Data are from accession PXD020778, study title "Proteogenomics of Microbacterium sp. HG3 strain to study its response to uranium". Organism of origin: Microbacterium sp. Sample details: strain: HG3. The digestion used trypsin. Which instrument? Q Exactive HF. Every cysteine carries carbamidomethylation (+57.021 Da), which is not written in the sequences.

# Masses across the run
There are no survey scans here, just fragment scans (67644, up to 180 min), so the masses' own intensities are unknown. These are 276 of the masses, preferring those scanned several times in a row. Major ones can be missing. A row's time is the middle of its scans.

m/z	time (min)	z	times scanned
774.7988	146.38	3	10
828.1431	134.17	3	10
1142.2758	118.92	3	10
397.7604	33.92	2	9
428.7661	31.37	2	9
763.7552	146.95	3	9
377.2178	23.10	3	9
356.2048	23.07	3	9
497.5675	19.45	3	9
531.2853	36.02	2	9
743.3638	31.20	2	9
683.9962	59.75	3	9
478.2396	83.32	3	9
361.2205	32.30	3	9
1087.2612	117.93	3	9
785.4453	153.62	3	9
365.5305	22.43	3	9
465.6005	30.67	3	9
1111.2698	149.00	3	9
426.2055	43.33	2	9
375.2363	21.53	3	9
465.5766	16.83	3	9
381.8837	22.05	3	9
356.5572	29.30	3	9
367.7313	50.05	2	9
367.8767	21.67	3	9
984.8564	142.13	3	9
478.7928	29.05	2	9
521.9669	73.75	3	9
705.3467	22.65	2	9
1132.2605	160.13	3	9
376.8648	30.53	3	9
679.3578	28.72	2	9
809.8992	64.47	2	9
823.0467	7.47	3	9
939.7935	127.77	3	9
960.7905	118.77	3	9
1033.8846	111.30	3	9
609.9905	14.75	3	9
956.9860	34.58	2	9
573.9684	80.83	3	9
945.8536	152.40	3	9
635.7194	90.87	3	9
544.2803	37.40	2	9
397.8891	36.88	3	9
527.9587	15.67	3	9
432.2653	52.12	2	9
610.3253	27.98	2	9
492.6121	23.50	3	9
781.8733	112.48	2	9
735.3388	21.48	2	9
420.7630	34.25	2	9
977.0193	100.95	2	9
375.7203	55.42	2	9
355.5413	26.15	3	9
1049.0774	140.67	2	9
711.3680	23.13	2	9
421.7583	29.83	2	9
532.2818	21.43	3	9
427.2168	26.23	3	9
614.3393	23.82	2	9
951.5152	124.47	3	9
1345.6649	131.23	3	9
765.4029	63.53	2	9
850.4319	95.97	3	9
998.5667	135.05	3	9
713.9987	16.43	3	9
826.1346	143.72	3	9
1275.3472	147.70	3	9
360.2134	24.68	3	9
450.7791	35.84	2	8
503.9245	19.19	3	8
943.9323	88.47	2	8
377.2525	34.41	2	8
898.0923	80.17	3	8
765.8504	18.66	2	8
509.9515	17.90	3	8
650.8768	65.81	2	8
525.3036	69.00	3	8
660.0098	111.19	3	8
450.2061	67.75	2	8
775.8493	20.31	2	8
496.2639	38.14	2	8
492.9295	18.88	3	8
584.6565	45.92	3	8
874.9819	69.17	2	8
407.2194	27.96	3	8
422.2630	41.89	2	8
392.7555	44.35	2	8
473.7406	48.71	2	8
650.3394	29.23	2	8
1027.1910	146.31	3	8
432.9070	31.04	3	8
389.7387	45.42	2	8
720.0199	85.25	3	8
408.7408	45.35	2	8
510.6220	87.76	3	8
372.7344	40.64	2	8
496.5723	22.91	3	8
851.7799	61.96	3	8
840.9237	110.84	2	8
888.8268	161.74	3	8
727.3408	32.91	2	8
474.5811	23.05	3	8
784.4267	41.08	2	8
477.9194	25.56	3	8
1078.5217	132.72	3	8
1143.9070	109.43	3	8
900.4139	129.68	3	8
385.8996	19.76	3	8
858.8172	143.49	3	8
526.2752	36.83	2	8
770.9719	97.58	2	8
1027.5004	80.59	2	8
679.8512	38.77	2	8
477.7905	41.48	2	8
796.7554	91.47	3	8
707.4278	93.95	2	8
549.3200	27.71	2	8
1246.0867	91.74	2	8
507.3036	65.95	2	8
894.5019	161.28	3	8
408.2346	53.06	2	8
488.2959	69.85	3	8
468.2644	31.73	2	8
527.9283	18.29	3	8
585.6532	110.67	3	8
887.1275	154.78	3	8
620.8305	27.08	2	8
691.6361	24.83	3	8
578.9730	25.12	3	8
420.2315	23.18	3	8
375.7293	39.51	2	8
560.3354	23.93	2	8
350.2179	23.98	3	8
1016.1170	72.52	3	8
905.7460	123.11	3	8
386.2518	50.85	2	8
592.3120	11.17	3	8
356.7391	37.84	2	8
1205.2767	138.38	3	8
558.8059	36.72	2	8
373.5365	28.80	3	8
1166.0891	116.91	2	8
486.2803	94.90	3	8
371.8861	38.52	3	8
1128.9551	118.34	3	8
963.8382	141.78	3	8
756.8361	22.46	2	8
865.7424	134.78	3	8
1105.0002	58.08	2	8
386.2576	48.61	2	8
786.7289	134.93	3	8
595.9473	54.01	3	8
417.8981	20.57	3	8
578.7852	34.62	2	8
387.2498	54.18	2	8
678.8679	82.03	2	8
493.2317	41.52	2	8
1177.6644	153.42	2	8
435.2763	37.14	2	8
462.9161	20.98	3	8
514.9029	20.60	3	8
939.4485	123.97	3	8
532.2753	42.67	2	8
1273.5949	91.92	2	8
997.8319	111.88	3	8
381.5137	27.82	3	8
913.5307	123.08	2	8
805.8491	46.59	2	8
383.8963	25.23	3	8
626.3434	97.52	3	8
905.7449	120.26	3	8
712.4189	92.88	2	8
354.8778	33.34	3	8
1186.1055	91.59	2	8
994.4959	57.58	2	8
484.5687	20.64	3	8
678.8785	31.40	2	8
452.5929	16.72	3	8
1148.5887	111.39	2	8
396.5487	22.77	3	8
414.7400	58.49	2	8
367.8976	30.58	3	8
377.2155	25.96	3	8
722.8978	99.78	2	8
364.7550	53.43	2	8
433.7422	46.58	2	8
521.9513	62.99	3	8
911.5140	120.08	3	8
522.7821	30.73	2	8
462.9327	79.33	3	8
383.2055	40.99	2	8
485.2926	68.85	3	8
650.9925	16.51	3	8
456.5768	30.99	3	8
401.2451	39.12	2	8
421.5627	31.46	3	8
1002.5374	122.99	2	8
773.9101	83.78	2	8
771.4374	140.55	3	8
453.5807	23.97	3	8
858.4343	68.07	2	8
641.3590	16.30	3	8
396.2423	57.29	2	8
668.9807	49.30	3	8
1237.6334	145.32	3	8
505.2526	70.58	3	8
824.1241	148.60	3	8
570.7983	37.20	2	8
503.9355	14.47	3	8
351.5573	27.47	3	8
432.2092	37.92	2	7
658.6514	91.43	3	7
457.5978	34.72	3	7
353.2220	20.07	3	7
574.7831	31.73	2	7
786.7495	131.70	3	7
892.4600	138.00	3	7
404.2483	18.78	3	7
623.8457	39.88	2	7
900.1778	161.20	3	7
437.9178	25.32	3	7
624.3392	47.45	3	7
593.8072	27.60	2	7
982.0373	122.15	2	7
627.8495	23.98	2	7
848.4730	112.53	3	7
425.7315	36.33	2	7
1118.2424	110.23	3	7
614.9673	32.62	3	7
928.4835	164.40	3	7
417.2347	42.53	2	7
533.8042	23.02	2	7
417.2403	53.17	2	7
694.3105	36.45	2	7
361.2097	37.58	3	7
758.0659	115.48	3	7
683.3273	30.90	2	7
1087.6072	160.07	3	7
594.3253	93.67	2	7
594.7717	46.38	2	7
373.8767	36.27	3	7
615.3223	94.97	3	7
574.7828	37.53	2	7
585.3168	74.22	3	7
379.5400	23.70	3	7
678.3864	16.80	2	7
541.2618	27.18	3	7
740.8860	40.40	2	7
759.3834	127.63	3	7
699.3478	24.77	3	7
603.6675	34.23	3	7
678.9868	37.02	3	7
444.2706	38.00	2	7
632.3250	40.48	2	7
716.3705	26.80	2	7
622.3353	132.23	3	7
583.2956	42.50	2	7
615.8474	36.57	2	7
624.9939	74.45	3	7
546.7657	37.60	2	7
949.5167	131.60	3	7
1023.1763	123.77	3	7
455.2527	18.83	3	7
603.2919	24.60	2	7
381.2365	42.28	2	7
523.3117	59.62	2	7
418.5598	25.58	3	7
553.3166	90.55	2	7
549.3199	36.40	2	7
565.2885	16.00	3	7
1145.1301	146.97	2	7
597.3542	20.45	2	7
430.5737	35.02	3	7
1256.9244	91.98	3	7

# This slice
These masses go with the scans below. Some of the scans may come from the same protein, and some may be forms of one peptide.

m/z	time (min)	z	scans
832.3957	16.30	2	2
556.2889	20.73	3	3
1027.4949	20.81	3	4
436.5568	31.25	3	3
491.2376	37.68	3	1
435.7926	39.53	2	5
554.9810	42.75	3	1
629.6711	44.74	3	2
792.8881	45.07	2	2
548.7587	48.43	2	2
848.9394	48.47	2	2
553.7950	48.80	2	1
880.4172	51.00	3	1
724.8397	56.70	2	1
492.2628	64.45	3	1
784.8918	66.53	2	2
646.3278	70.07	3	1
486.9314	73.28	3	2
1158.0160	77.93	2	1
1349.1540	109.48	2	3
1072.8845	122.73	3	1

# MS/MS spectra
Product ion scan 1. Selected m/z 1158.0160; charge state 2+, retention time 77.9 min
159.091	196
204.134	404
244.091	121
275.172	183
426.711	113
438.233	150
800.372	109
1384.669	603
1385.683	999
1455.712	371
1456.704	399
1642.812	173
Rank 1: ENEDWWAPSKDATEAFYAGK (prob. 90%)
Assigned peaks:
- imm. W, 159.091
- y2, 204.134
- b2, 244.091
- y3, 275.172
- y4, 438.233
- y13, 1384.669
- y13 iso1, 1385.683
- y14, 1455.712
- y14 iso1, 1456.704

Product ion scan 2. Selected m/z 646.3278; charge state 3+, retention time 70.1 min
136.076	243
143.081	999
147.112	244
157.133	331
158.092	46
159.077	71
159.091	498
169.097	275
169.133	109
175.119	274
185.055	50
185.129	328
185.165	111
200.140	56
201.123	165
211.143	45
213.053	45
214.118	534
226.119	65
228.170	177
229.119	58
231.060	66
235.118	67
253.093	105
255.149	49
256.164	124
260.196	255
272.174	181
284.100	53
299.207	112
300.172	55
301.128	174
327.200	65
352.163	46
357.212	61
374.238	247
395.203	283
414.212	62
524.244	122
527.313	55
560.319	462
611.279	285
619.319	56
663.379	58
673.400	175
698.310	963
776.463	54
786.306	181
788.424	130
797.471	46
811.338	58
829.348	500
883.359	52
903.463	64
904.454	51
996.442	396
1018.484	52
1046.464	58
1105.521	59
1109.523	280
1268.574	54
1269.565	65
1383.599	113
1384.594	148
Rank 1: AAALVKDYSDDDIWNLK (prob. 99%)
Source protein: Pyruvate dehydrogenase (Acetyl-transferring), homodimeric type (aceE, A0ACD4BAR4, Microbacterium maritypicum)
Assigned peaks:
- imm. Y, 136.076
- b2, 143.081
- y1, 147.112
- imm. W, 159.091
- b3, 214.118
- internal-AAL, 256.164
- y2, 260.196
- a4, 299.207
- b4, 327.200
- y3-NH3, 357.212
- y3, 374.238
- internal-IWN, 414.212
- y4, 560.319
- y5, 673.400
- y6, 788.424
- y7, 903.463
- y8, 1018.484
- y9, 1105.521
- y10, 1268.574
- y11, 1383.599
- y11 iso1, 1384.594
Apparently also in the isolation window: LPHDVGFDDLMSSEGYR (3+, m/z 646.63): y1 175.119, b2 211.143, y3 395.203, y4 524.244, y5 611.279, b6 619.319, y6 698.310, y7 829.348, b9 996.442, b10 1109.523

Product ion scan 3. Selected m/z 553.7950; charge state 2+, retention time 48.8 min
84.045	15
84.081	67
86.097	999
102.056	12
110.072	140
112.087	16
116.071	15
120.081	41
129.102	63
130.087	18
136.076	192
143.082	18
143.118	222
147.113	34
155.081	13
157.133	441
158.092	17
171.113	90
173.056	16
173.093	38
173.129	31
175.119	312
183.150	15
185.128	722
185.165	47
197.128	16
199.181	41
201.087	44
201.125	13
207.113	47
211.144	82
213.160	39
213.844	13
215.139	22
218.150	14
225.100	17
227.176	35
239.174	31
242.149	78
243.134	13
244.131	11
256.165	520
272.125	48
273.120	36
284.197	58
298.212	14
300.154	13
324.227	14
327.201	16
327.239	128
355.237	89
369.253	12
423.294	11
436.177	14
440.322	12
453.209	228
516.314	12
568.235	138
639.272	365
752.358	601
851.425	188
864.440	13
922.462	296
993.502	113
Rank 1: LAAVLADYDR (prob. 99%)
Source protein: DNA replication and repair protein RecF (recF, A0AAJ6AQ18, Microbacterium maritypicum)
Assigned peaks:
- imm. L/I, 86.097
- imm. R-NH3, 112.087
- imm. Y, 136.076
- internal-AA, 143.082
- internal-AV-CO, 143.118
- a2, 157.133
- y1-NH3, 158.092
- internal-AV, 171.113
- y1, 175.119
- b2, 185.128
- internal-VL-CO, 185.165
- internal-VL, 213.160
- internal-AAV, 242.149
- b3, 256.165
- y2-NH3, 273.120
- internal-AVL, 284.197
- internal-LAD, 300.154
- a4, 327.239
- b4, 355.237
- y3, 453.209
- y4, 568.235
- y5, 639.272
- y6, 752.358
- y7, 851.425
- y8, 922.462
- y9, 993.502

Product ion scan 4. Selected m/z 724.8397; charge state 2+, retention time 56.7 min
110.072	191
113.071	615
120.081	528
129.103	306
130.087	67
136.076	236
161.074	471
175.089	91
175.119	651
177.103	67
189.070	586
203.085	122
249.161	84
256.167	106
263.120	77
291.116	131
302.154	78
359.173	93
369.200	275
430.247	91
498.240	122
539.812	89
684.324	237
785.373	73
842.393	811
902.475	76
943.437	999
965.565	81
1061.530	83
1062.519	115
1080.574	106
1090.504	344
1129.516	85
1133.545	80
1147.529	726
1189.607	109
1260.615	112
Rank 1: GMLGFTGTWEGHR (prob. 99%)
Source protein: Purine-nucleoside phosphorylase (deoD, A0ACD4B787, Microbacterium maritypicum)
Assigned peaks:
- imm. H, 110.072
- imm. F, 120.081
- a2, 161.074
- y1, 175.119
- b2, 189.070
- b3, 302.154
- b4, 359.173
- y3, 369.200
- y4, 498.240
- y5, 684.324
- y6, 785.373
- y7, 842.393
- y8, 943.437
- y9, 1090.504
- y10-H2O, 1129.516
- y10, 1147.529
- y11, 1260.615

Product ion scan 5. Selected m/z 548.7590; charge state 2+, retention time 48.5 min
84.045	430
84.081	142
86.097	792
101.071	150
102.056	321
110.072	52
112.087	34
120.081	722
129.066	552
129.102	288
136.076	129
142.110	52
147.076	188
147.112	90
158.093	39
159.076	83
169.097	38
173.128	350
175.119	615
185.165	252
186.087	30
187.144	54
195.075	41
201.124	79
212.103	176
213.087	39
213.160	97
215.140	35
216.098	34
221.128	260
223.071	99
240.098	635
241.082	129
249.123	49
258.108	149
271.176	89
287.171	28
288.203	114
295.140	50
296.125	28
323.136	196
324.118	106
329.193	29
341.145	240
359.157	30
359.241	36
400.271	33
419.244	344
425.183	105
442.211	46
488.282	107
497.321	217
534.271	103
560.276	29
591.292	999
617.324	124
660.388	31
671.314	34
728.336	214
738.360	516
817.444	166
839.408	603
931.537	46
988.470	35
Rank 1: EQTFGDMIR (prob. 99%)
Source protein: Purine-nucleoside phosphorylase (deoD, A0ACD4B787, Microbacterium maritypicum)
Assigned peaks:
- imm. E-H2O, 84.045
- imm. L/I, 86.097
- imm. Q, 101.071
- a1, 102.056
- imm. R-NH3, 112.087
- imm. F, 120.081
- y1-NH3, 158.093
- y1, 175.119
- internal-TF-CO, 221.128
- b2-H2O, 240.098
- b2-NH3, 241.082
- internal-TF, 249.123
- b2, 258.108
- y2-NH3, 271.176
- y2, 288.203
- b3-H2O, 341.145
- b3, 359.157
- y3, 419.244
- y4, 534.271
- y5, 591.292
- y6, 738.360
- y7, 839.408

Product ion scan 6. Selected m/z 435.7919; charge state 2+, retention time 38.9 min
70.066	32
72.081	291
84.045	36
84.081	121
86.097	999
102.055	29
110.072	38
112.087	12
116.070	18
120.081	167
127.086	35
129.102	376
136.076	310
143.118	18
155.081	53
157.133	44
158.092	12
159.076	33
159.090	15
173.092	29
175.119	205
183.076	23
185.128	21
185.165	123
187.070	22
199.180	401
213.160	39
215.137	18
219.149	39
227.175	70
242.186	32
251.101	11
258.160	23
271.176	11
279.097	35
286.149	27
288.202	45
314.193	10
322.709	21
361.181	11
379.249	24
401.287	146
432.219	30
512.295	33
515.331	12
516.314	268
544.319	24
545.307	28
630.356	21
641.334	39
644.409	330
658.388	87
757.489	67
Rank 1: LLKDLLR (prob. 99%)
Source protein: Pyruvate dehydrogenase (Acetyl-transferring), homodimeric type (aceE, A0ACD4BAR4, Microbacterium maritypicum)
Assigned peaks:
- imm. K-NH3, 84.081
- imm. L/I, 86.097
- imm. R-NH3, 112.087
- y1-NH3, 158.092
- y1, 175.119
- a2, 199.180
- b2, 227.175
- internal-LK, 242.186
- y2-NH3, 271.176
- y2, 288.202
- y5-NH3^2, 314.193
- y5^2, 322.709
- y6^2, 379.249
- y3, 401.287
- y4, 516.314
- y5, 644.409
- y6, 757.489

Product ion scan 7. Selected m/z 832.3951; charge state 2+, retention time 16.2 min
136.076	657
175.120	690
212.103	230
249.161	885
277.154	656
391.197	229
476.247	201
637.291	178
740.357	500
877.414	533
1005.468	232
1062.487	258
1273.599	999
Rank 1: IYNPNGQHYTSVDR (prob. 99%)
Source protein: Pyruvate dehydrogenase (Acetyl-transferring), homodimeric type (aceE, A0ACD4BAR4, Microbacterium maritypicum)
Assigned peaks:
- imm. Y, 136.076
- y1, 175.120
- internal-NP, 212.103
- a2, 249.161
- b2, 277.154
- b3, 391.197
- y4, 476.247
- y11^2, 637.291
- y6, 740.357
- y7, 877.414
- y8, 1005.468
- y9, 1062.487
- y11, 1273.599

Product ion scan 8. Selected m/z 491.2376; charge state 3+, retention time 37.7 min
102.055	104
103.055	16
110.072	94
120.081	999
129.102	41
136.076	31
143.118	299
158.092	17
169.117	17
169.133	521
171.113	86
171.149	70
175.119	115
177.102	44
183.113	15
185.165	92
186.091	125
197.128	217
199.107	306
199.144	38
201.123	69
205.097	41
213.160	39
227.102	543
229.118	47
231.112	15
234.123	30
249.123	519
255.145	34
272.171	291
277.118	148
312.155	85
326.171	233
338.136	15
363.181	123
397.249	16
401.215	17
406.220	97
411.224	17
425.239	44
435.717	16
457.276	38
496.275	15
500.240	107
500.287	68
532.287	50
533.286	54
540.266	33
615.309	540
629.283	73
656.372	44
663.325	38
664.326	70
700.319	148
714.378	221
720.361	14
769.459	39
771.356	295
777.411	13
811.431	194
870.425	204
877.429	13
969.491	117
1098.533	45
Rank 1: FEPEVVAAEHGMR (prob. 99%)
Source protein: MMPL family transporter (F6W70_04080, A0AAD3X3F4, Microbacterium maritypicum)
Assigned peaks:
- imm. E, 102.055
- imm. H, 110.072
- imm. F, 120.081
- y1-NH3, 158.092
- y1, 175.119
- a2, 249.123
- b2, 277.118
- internal-PEV, 326.171
- y3, 363.181
- internal-PEVV, 425.239
- y8^2, 435.717
- internal-PEVVA, 496.275
- y4, 500.240
- y5, 629.283
- y6, 700.319
- y7, 771.356
- y8, 870.425
- y9, 969.491
- y10, 1098.533
Apparently also in the isolation window: GIPVDVEPR (2+, m/z 491.27): b2 171.113, y2 272.171, y3 401.215, y5 615.309, y6 714.378, y7 811.431

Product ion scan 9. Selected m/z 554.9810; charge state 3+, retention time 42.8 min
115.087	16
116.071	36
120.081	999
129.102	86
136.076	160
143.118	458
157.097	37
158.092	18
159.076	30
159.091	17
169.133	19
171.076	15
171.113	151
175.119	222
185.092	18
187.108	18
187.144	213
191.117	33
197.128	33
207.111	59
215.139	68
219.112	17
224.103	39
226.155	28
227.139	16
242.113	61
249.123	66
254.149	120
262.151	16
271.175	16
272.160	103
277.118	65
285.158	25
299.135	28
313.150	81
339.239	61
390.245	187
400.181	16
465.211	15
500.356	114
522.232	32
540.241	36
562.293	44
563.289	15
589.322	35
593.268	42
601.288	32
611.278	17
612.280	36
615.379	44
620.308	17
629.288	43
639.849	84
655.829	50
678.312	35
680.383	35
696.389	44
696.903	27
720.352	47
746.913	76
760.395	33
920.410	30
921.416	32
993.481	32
Rank 1: GLTLTGPHRDDLVLR (prob. 99%)
Source protein: DNA replication and repair protein RecF (recF, A0AAJ6AQ18, Microbacterium maritypicum)
Assigned peaks:
- a2, 143.118
- y1-NH3, 158.092
- b2, 171.113
- y1, 175.119
- b3-H2O, 254.149
- y2-NH3, 271.175
- b3, 272.160
- y4, 500.356
- y10^2, 589.322
- y5, 615.379
- y11^2, 639.849
- y12^2, 696.389
- y13^2, 746.913

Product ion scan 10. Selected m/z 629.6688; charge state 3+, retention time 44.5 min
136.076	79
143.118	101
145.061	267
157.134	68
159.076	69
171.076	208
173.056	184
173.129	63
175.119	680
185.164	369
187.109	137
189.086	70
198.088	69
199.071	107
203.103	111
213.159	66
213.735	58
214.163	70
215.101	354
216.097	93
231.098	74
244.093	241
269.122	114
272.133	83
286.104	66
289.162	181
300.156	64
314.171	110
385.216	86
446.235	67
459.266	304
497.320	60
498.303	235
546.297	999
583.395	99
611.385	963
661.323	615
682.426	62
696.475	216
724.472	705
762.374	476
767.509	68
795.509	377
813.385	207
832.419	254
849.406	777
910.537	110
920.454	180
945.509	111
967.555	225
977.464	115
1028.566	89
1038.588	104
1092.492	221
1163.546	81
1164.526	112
Rank 1: IRDIIIAN(+0.98)GASTDSGINR (prob. 99%)
Source protein: Purine-nucleoside phosphorylase (deoD, A0ACD4B787, Microbacterium maritypicum)
Assigned peaks:
- internal-SG, 145.061
- internal-AS, 159.076
- internal-ST-H2O, 171.076
- internal-N(+0.98)G, 173.056
- y1, 175.119
- internal-ST, 189.086
- internal-GAS-H2O, 198.088
- internal-GAS, 216.097
- internal-AN(+0.98)G, 244.093
- y2-NH3, 272.133
- y2, 289.162
- internal-IAN(+0.98), 300.156
- b3, 385.216
- y4, 459.266
- b4, 498.303
- y5, 546.297
- a5, 583.395
- b5, 611.385
- y6, 661.323
- a6, 696.475
- b6, 724.472
- y7, 762.374
- a7, 767.509
- b7, 795.509
- y8, 849.406
- b8, 910.537
- b9, 967.555
- y10, 977.464
- b10, 1038.588
- y11, 1092.492

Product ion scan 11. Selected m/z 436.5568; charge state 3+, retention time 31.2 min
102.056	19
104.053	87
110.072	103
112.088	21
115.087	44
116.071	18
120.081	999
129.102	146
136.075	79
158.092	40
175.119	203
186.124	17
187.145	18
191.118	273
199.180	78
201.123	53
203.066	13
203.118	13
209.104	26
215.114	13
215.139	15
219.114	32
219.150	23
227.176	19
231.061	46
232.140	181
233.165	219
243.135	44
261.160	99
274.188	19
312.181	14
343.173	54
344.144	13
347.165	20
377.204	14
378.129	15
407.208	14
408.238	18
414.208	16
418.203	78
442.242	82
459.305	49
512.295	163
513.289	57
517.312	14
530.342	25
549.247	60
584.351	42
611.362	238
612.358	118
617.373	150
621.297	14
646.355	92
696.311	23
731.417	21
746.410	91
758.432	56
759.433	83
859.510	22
Rank 1: AFDDLESAGKVR (prob. 98%)
Assigned peaks:
- imm. E, 102.056
- imm. R-NH3, 112.088
- imm. F, 120.081
- y1-NH3, 158.092
- y1, 175.119
- internal-GK, 186.124
- a2, 191.118
- internal-DD-CO, 203.066
- internal-LE-CO, 215.139
- b2, 219.114
- internal-DD, 231.061
- internal-LE, 243.135
- y2, 274.188
- internal-DDL, 344.144
- internal-FDD, 378.129
- y4, 459.305
- y5, 530.342
- y6, 617.373
- y7, 746.410
Apparently also in the isolation window: AADRVVFMADGR (3+, m/z 436.56): y2 232.140, y3 347.165, b4 414.208, y4 418.203, y5 549.247, y6 696.311

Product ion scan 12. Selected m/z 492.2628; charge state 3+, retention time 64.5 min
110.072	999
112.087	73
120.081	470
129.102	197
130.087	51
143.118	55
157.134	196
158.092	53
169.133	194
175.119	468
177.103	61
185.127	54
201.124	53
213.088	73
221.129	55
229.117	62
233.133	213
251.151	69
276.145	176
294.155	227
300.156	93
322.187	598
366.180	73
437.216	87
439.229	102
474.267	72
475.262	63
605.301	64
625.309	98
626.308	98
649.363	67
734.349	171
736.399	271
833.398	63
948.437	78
Rank 1: M(+15.99)IVEHLSLVDFR (prob. 99%)
Source protein: DNA replication and repair protein RecF (recF, A0AAJ6AQ18, Microbacterium maritypicum)
Assigned peaks:
- imm. H, 110.072
- imm. R-NH3, 112.087
- imm. F, 120.081
- y1-NH3, 158.092
- y1, 175.119
- internal-LS, 201.124
- internal-VE, 229.117
- a2, 233.133
- internal-HL, 251.151
- y2, 322.187
- internal-VEH, 366.180
- y3, 437.216
- y5, 649.363
- y6, 736.399

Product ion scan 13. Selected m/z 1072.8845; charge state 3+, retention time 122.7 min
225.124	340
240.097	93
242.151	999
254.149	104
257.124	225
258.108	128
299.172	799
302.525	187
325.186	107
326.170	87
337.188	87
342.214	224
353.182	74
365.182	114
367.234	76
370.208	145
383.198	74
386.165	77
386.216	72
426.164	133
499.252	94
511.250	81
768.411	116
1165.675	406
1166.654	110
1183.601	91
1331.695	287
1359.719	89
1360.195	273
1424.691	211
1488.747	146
Rank 1: LQGAEGPVVAVSDFMHAVQDQIRPWVPNR (prob. 90%)
Source protein: Pyruvate dehydrogenase (Acetyl-transferring), homodimeric type (aceE, A0ACD4BAR4, Microbacterium maritypicum)
Assigned peaks:
- b2-NH3, 225.124
- internal-GAE-H2O, 240.097
- b2, 242.151
- internal-GPV, 254.149
- internal-QGA, 257.124
- internal-GAE, 258.108
- b3, 299.172
- a4, 342.214
- b4-NH3, 353.182
- internal-PVVA, 367.234
- b4, 370.208
- internal-QGAE, 386.165
- y3, 386.216
- b5, 499.252
- y6, 768.411
- y9, 1165.675
- y20^2, 1183.601
- y24^2, 1359.719

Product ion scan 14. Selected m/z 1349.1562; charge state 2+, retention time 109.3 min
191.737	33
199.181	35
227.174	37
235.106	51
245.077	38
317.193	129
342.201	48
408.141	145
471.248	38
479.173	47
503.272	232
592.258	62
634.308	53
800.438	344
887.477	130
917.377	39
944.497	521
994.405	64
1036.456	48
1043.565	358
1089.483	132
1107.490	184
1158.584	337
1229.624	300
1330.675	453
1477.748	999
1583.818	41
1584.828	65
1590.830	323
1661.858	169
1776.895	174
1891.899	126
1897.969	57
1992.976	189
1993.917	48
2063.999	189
Rank 1: LLDEYATDDAIFTADVGSPTVWAAR (prob. 99%)
Assigned peaks:
- a2, 199.181
- b2, 227.174
- internal-YA, 235.106
- internal-DE, 245.077
- y3, 317.193
- b3, 342.201
- internal-DEY, 408.141
- b4, 471.248
- y4, 503.272
- b5, 634.308
- y7, 800.438
- y8, 887.477
- y9, 944.497
- b9, 1036.456
- y10, 1043.565
- b10-H2O, 1089.483
- b10, 1107.490
- y11, 1158.584
- y12, 1229.624
- y13, 1330.675
- y14, 1477.748
- y15, 1590.830
- y16, 1661.858
- y17, 1776.895
- y18, 1891.899
- y19, 1992.976
- y20, 2063.999

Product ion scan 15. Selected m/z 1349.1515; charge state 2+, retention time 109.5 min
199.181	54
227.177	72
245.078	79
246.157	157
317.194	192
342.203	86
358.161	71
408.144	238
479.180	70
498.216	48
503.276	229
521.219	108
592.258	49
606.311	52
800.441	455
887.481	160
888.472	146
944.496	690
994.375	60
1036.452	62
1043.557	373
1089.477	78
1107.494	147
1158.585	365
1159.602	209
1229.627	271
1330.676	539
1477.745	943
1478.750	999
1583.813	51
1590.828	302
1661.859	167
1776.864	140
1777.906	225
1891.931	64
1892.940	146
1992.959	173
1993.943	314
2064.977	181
The same precursor as scan 14 and at about the same time. Shared peaks include scan 14's y12, y13, y14, y15, y16, y17, y18 and y19.
Rank 1: LLDEYATDDAIFTADVGSPTVWAAR (prob. 99%)
Assigned peaks:
- a2, 199.181
- b2, 227.177
- internal-DE, 245.078
- y2, 246.157
- y3, 317.194
- b3, 342.203
- internal-LDE, 358.161
- internal-DEY, 408.144
- internal-DEYA, 479.180
- y4, 503.276
- y12-H2O^2, 606.311
- y7, 800.441
- y8, 887.481
- y9, 944.496
- b9, 1036.452
- y10, 1043.557
- b10-H2O, 1089.477
- b10, 1107.494
- y11, 1158.585
- y12, 1229.627
- y13, 1330.676
- y14, 1477.745
- y14 iso1, 1478.750
- y15, 1590.828
- y16, 1661.859
- y17, 1776.864
- y18, 1891.931
- y19, 1992.959

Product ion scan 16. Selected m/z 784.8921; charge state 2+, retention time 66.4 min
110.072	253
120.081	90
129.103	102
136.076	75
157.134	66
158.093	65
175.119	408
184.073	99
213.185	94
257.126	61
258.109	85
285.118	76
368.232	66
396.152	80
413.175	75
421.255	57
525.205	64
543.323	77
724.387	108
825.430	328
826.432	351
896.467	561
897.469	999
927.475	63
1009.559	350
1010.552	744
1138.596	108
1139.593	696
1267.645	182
Rank 1: GSGTQEIATTMAFVR (prob. 99%)
Source protein: Pyruvate dehydrogenase (Acetyl-transferring), homodimeric type (aceE, A0ACD4BAR4, Microbacterium maritypicum)
Assigned peaks:
- imm. F, 120.081
- y1-NH3, 158.093
- y1, 175.119
- b3-H2O, 184.073
- b4-H2O, 285.118
- b5-H2O, 413.175
- y3, 421.255
- y6, 724.387
- y7, 825.430
- y8, 896.467
- y9, 1009.559
- y10, 1138.596

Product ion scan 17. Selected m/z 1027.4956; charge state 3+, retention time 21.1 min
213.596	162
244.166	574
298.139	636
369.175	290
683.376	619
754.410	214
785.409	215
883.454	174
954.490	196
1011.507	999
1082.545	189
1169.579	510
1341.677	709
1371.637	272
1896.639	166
Rank 1: AKKADAEAPSAETAPAEASDSAGAEAPAEAAPK (prob. 90%)
Assigned peaks:
- y2, 244.166
- internal-EAP, 298.139
- internal-AEAP, 369.175
- y7, 683.376
- y8, 754.410
- b8, 785.409
- y9, 883.454
- y10, 954.490
- y11, 1011.507
- y12, 1082.545
- b12, 1169.579
- b14, 1341.677
- y15, 1371.637

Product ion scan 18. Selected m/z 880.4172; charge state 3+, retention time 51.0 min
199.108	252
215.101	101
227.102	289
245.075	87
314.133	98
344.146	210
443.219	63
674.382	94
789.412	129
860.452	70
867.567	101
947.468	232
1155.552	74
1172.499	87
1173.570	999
Rank 1: VDEVSSNEQTTYLPESADATQVQK (prob. 90%)
Source protein: MMPL family transporter (F6W70_04080, A0AAD3X3F4, Microbacterium maritypicum)
Assigned peaks:
- internal-PE-CO, 199.108
- b2, 215.101
- internal-PE, 227.102
- internal-DE, 245.075
- internal-PES, 314.133
- b3, 344.146
- b4, 443.219
- y6, 674.382
- y7, 789.412
- y8, 860.452
- y9, 947.468
- y11-H2O, 1155.552
- b11-H2O, 1172.499
- y11, 1173.570

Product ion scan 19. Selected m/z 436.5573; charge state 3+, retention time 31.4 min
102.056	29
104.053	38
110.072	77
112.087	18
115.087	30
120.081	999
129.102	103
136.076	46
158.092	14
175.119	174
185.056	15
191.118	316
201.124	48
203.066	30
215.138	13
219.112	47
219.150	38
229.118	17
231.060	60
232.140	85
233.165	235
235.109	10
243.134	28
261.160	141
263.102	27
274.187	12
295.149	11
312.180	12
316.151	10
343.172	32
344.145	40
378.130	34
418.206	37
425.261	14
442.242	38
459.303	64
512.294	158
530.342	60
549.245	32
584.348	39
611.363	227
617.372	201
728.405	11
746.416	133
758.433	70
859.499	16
The same precursor as scan 11 and at about the same time. Shared peaks include scan 11's b2, y1, y2, y4, y5, y6 and y7.
Rank 1: AFDDLESAGKVR (prob. 99%)
Assigned peaks:
- imm. E, 102.056
- imm. R-NH3, 112.087
- imm. F, 120.081
- y1-NH3, 158.092
- y1, 175.119
- a2, 191.118
- internal-DL-CO, 201.124
- internal-DD-CO, 203.066
- internal-LE-CO, 215.138
- b2, 219.112
- internal-DL, 229.118
- internal-DD, 231.060
- internal-FD-CO, 235.109
- internal-LE, 243.134
- internal-FD, 263.102
- y2, 274.187
- internal-DDL, 344.145
- internal-FDD, 378.130
- y4, 459.303
- y5, 530.342
- y6, 617.372
- y7-H2O, 728.405
- y7, 746.416
- y8, 859.499

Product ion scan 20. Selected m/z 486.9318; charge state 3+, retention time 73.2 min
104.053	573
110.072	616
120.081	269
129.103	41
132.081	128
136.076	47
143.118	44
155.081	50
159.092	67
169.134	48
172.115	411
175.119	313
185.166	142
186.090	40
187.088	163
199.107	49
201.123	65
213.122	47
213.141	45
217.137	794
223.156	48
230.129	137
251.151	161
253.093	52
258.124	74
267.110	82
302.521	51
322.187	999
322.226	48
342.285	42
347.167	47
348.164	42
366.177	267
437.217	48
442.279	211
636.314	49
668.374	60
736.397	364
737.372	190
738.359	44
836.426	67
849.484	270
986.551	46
Compared with scan 12, the neutral mass is about 15.99 Da lighter. Shared peaks include that scan's y1, y2, y3 and y6.
Rank 1: MIVEHLSLVDFR (prob. 99%)
Source protein: DNA replication and repair protein RecF (recF, A0AAJ6AQ18, Microbacterium maritypicum)
Assigned peaks:
- imm. M, 104.053
- imm. H, 110.072
- imm. F, 120.081
- y1, 175.119
- internal-LS, 201.123
- a2, 217.137
- internal-HL-CO, 223.156
- internal-HL, 251.151
- internal-EH, 267.110
- y2, 322.187
- internal-VEH-H2O, 348.164
- internal-VEH, 366.177
- y3, 437.217
- y6, 736.397
- y7, 849.484
- y8, 986.551

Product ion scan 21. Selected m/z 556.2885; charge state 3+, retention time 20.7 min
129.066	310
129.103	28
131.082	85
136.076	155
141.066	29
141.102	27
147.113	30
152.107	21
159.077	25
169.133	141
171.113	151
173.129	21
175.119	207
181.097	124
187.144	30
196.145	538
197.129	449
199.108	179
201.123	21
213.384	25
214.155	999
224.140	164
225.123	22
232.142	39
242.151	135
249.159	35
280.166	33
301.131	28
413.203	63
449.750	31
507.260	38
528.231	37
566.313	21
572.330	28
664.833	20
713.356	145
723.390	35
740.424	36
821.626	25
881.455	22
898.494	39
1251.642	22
Rank 1: QIPTVDDSAPAPGSRR (prob. 90%)
Assigned peaks:
- internal-SA-CO, 131.082
- internal-SA-H2O, 141.066
- internal-SA, 159.077
- internal-PT-CO, 171.113
- internal-TV-CO, 173.129
- y1, 175.119
- internal-PT-H2O, 181.097
- internal-PT, 199.108
- internal-TV, 201.123
- a2, 214.155
- b2-H2O, 224.140
- b2-NH3, 225.123
- b2, 242.151
- internal-PTVD, 413.203
- y9^2, 449.750
- y10^2, 507.260
- internal-PTVDD, 528.231
- y5, 572.330
- y13^2, 664.833
- y14^2, 713.356
- y7-NH3, 723.390
- y7, 740.424
- y9-NH3, 881.455
- y9, 898.494

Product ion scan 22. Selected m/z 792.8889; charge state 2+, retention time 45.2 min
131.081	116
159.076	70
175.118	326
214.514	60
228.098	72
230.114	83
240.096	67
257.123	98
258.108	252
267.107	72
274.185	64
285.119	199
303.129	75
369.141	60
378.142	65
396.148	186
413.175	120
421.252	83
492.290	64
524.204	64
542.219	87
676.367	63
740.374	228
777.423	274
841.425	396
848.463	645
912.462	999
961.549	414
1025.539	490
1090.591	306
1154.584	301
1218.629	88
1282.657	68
Relative to scan 16, this peptide measures about 15.99 Da heavier. The peaks in common include scan 16's y1 and y3. Shifted by that mass: scan 16's y6 to 740.374, y7 to 841.425, y8 to 912.462, y9 to 1025.539, y10 to 1154.584.
Rank 1: GSGTQEIATTM(+15.99)AFVR (prob. 99%)
Source protein: Pyruvate dehydrogenase (Acetyl-transferring), homodimeric type (aceE, A0ACD4BAR4, Microbacterium maritypicum)
Assigned peaks:
- internal-GT-CO, 131.081
- internal-GT, 159.076
- y1, 175.118
- internal-TQ, 230.114
- internal-QE-H2O, 240.096
- internal-QE, 258.108
- y2, 274.185
- b4-H2O, 285.119
- b4, 303.129
- b5-H2O, 413.175
- y3, 421.252
- y4, 492.290
- b6-H2O, 542.219
- y6, 740.374
- y7-CH4SO, 777.423
- y7, 841.425
- y8-CH4SO, 848.463
- y8, 912.462
- y9-CH4SO, 961.549
- y9, 1025.539
- y10-CH4SO, 1090.591
- y10, 1154.584
- y11, 1282.657

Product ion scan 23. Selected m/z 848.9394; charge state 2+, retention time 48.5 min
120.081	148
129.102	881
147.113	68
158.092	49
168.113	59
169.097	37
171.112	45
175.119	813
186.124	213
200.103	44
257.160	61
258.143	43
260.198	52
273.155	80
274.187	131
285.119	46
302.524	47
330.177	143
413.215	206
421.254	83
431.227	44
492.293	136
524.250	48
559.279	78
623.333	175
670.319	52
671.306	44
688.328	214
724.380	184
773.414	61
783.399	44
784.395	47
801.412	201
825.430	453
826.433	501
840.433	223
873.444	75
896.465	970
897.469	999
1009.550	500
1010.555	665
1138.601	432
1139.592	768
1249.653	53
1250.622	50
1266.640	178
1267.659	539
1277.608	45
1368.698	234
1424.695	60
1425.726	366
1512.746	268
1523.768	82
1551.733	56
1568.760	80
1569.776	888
Relative to scan 16, this peptide measures about 128.09 Da heavier. Shared peaks include that scan's y1, y3, y6, y7, y8, y9 and y10.
Rank 1: KGSGTQEIATTMAFVR (prob. 99%)
Source protein: Pyruvate dehydrogenase (Acetyl-transferring), homodimeric type (aceE, A0ACD4BAR4, Microbacterium maritypicum)
Assigned peaks:
- imm. F, 120.081
- y1-NH3, 158.092
- b2-H2O, 168.113
- b2-NH3, 169.097
- y1, 175.119
- b2, 186.124
- y2-NH3, 257.160
- b3, 273.155
- y2, 274.187
- b4, 330.177
- b5-H2O, 413.215
- y3, 421.254
- b5, 431.227
- y4, 492.293
- b6, 559.279
- y5, 623.333
- b7-H2O, 670.319
- b7-NH3, 671.306
- b7, 688.328
- y6, 724.380
- a8, 773.414
- b8-H2O, 783.399
- b8, 801.412
- y7, 825.430
- precursor-NH3^2, 840.433
- y8, 896.465
- y8 iso1, 897.469
- y9, 1009.550
- y10, 1138.601
- y11, 1266.640
- y15-NH3, 1551.733
- y15, 1568.760

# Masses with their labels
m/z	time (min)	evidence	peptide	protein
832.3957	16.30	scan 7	IYNPNGQHYTSVDR	aceE
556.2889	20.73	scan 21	QIPTVDDSAPAPGSRR	-
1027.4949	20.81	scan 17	AKKADAEAPSAETAPAEASDSAGAEAPAEAAPK	-
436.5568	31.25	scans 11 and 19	AFDDLESAGKVR	-
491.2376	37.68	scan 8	FEPEVVAAEHGMR	MMPL family transporter (A0AAD3X3F4)
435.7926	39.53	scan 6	LLKDLLR	aceE
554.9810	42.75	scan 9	GLTLTGPHRDDLVLR	recF
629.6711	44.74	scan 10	IRDIIIAN(+0.98)GASTDSGINR	deoD
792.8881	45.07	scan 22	GSGTQEIATTM(+15.99)AFVR	aceE
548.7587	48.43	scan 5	EQTFGDMIR	deoD
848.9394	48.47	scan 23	KGSGTQEIATTMAFVR	aceE
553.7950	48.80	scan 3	LAAVLADYDR	recF
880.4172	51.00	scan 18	VDEVSSNEQTTYLPESADATQVQK	MMPL family transporter (A0AAD3X3F4)
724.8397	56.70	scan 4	GMLGFTGTWEGHR	deoD
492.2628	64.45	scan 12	M(+15.99)IVEHLSLVDFR	recF
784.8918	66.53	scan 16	GSGTQEIATTMAFVR	aceE
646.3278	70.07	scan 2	AAALVKDYSDDDIWNLK	aceE
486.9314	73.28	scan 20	MIVEHLSLVDFR	recF
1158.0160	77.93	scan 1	ENEDWWAPSKDATEAFYAGK	-
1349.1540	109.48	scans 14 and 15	LLDEYATDDAIFTADVGSPTVWAAR	-
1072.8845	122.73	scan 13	LQGAEGPVVAVSDFMHAVQDQIRPWVPNR	aceE

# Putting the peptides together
- Scans 2, 6, 7, 13, 16, 22 and 23: 6 peptides of Pyruvate dehydrogenase (Acetyl-transferring), homodimeric type (aceE, A0ACD4BAR4, Microbacterium maritypicum). These scans cover residues 353-369, 498-520, 550-563 and 808-836 of its 908 residues.
- Scans 3, 9, 12 and 20: 3 peptides of DNA replication and repair protein RecF (recF, A0AAJ6AQ18, Microbacterium maritypicum). These scans cover residues 1-12, 146-155 and 280-294 of its 397 residues.
- Scans 4, 5 and 10: 3 peptides of Purine-nucleoside phosphorylase (deoD, A0ACD4B787, Microbacterium maritypicum). These scans cover residues 44-56, 100-117 and 220-228 of its 236 residues.
- Scans 8 and 18: 2 peptides of MMPL family transporter (F6W70_04080, A0AAD3X3F4, Microbacterium maritypicum). These scans cover residues 48-71 and 353-365 of its 728 residues.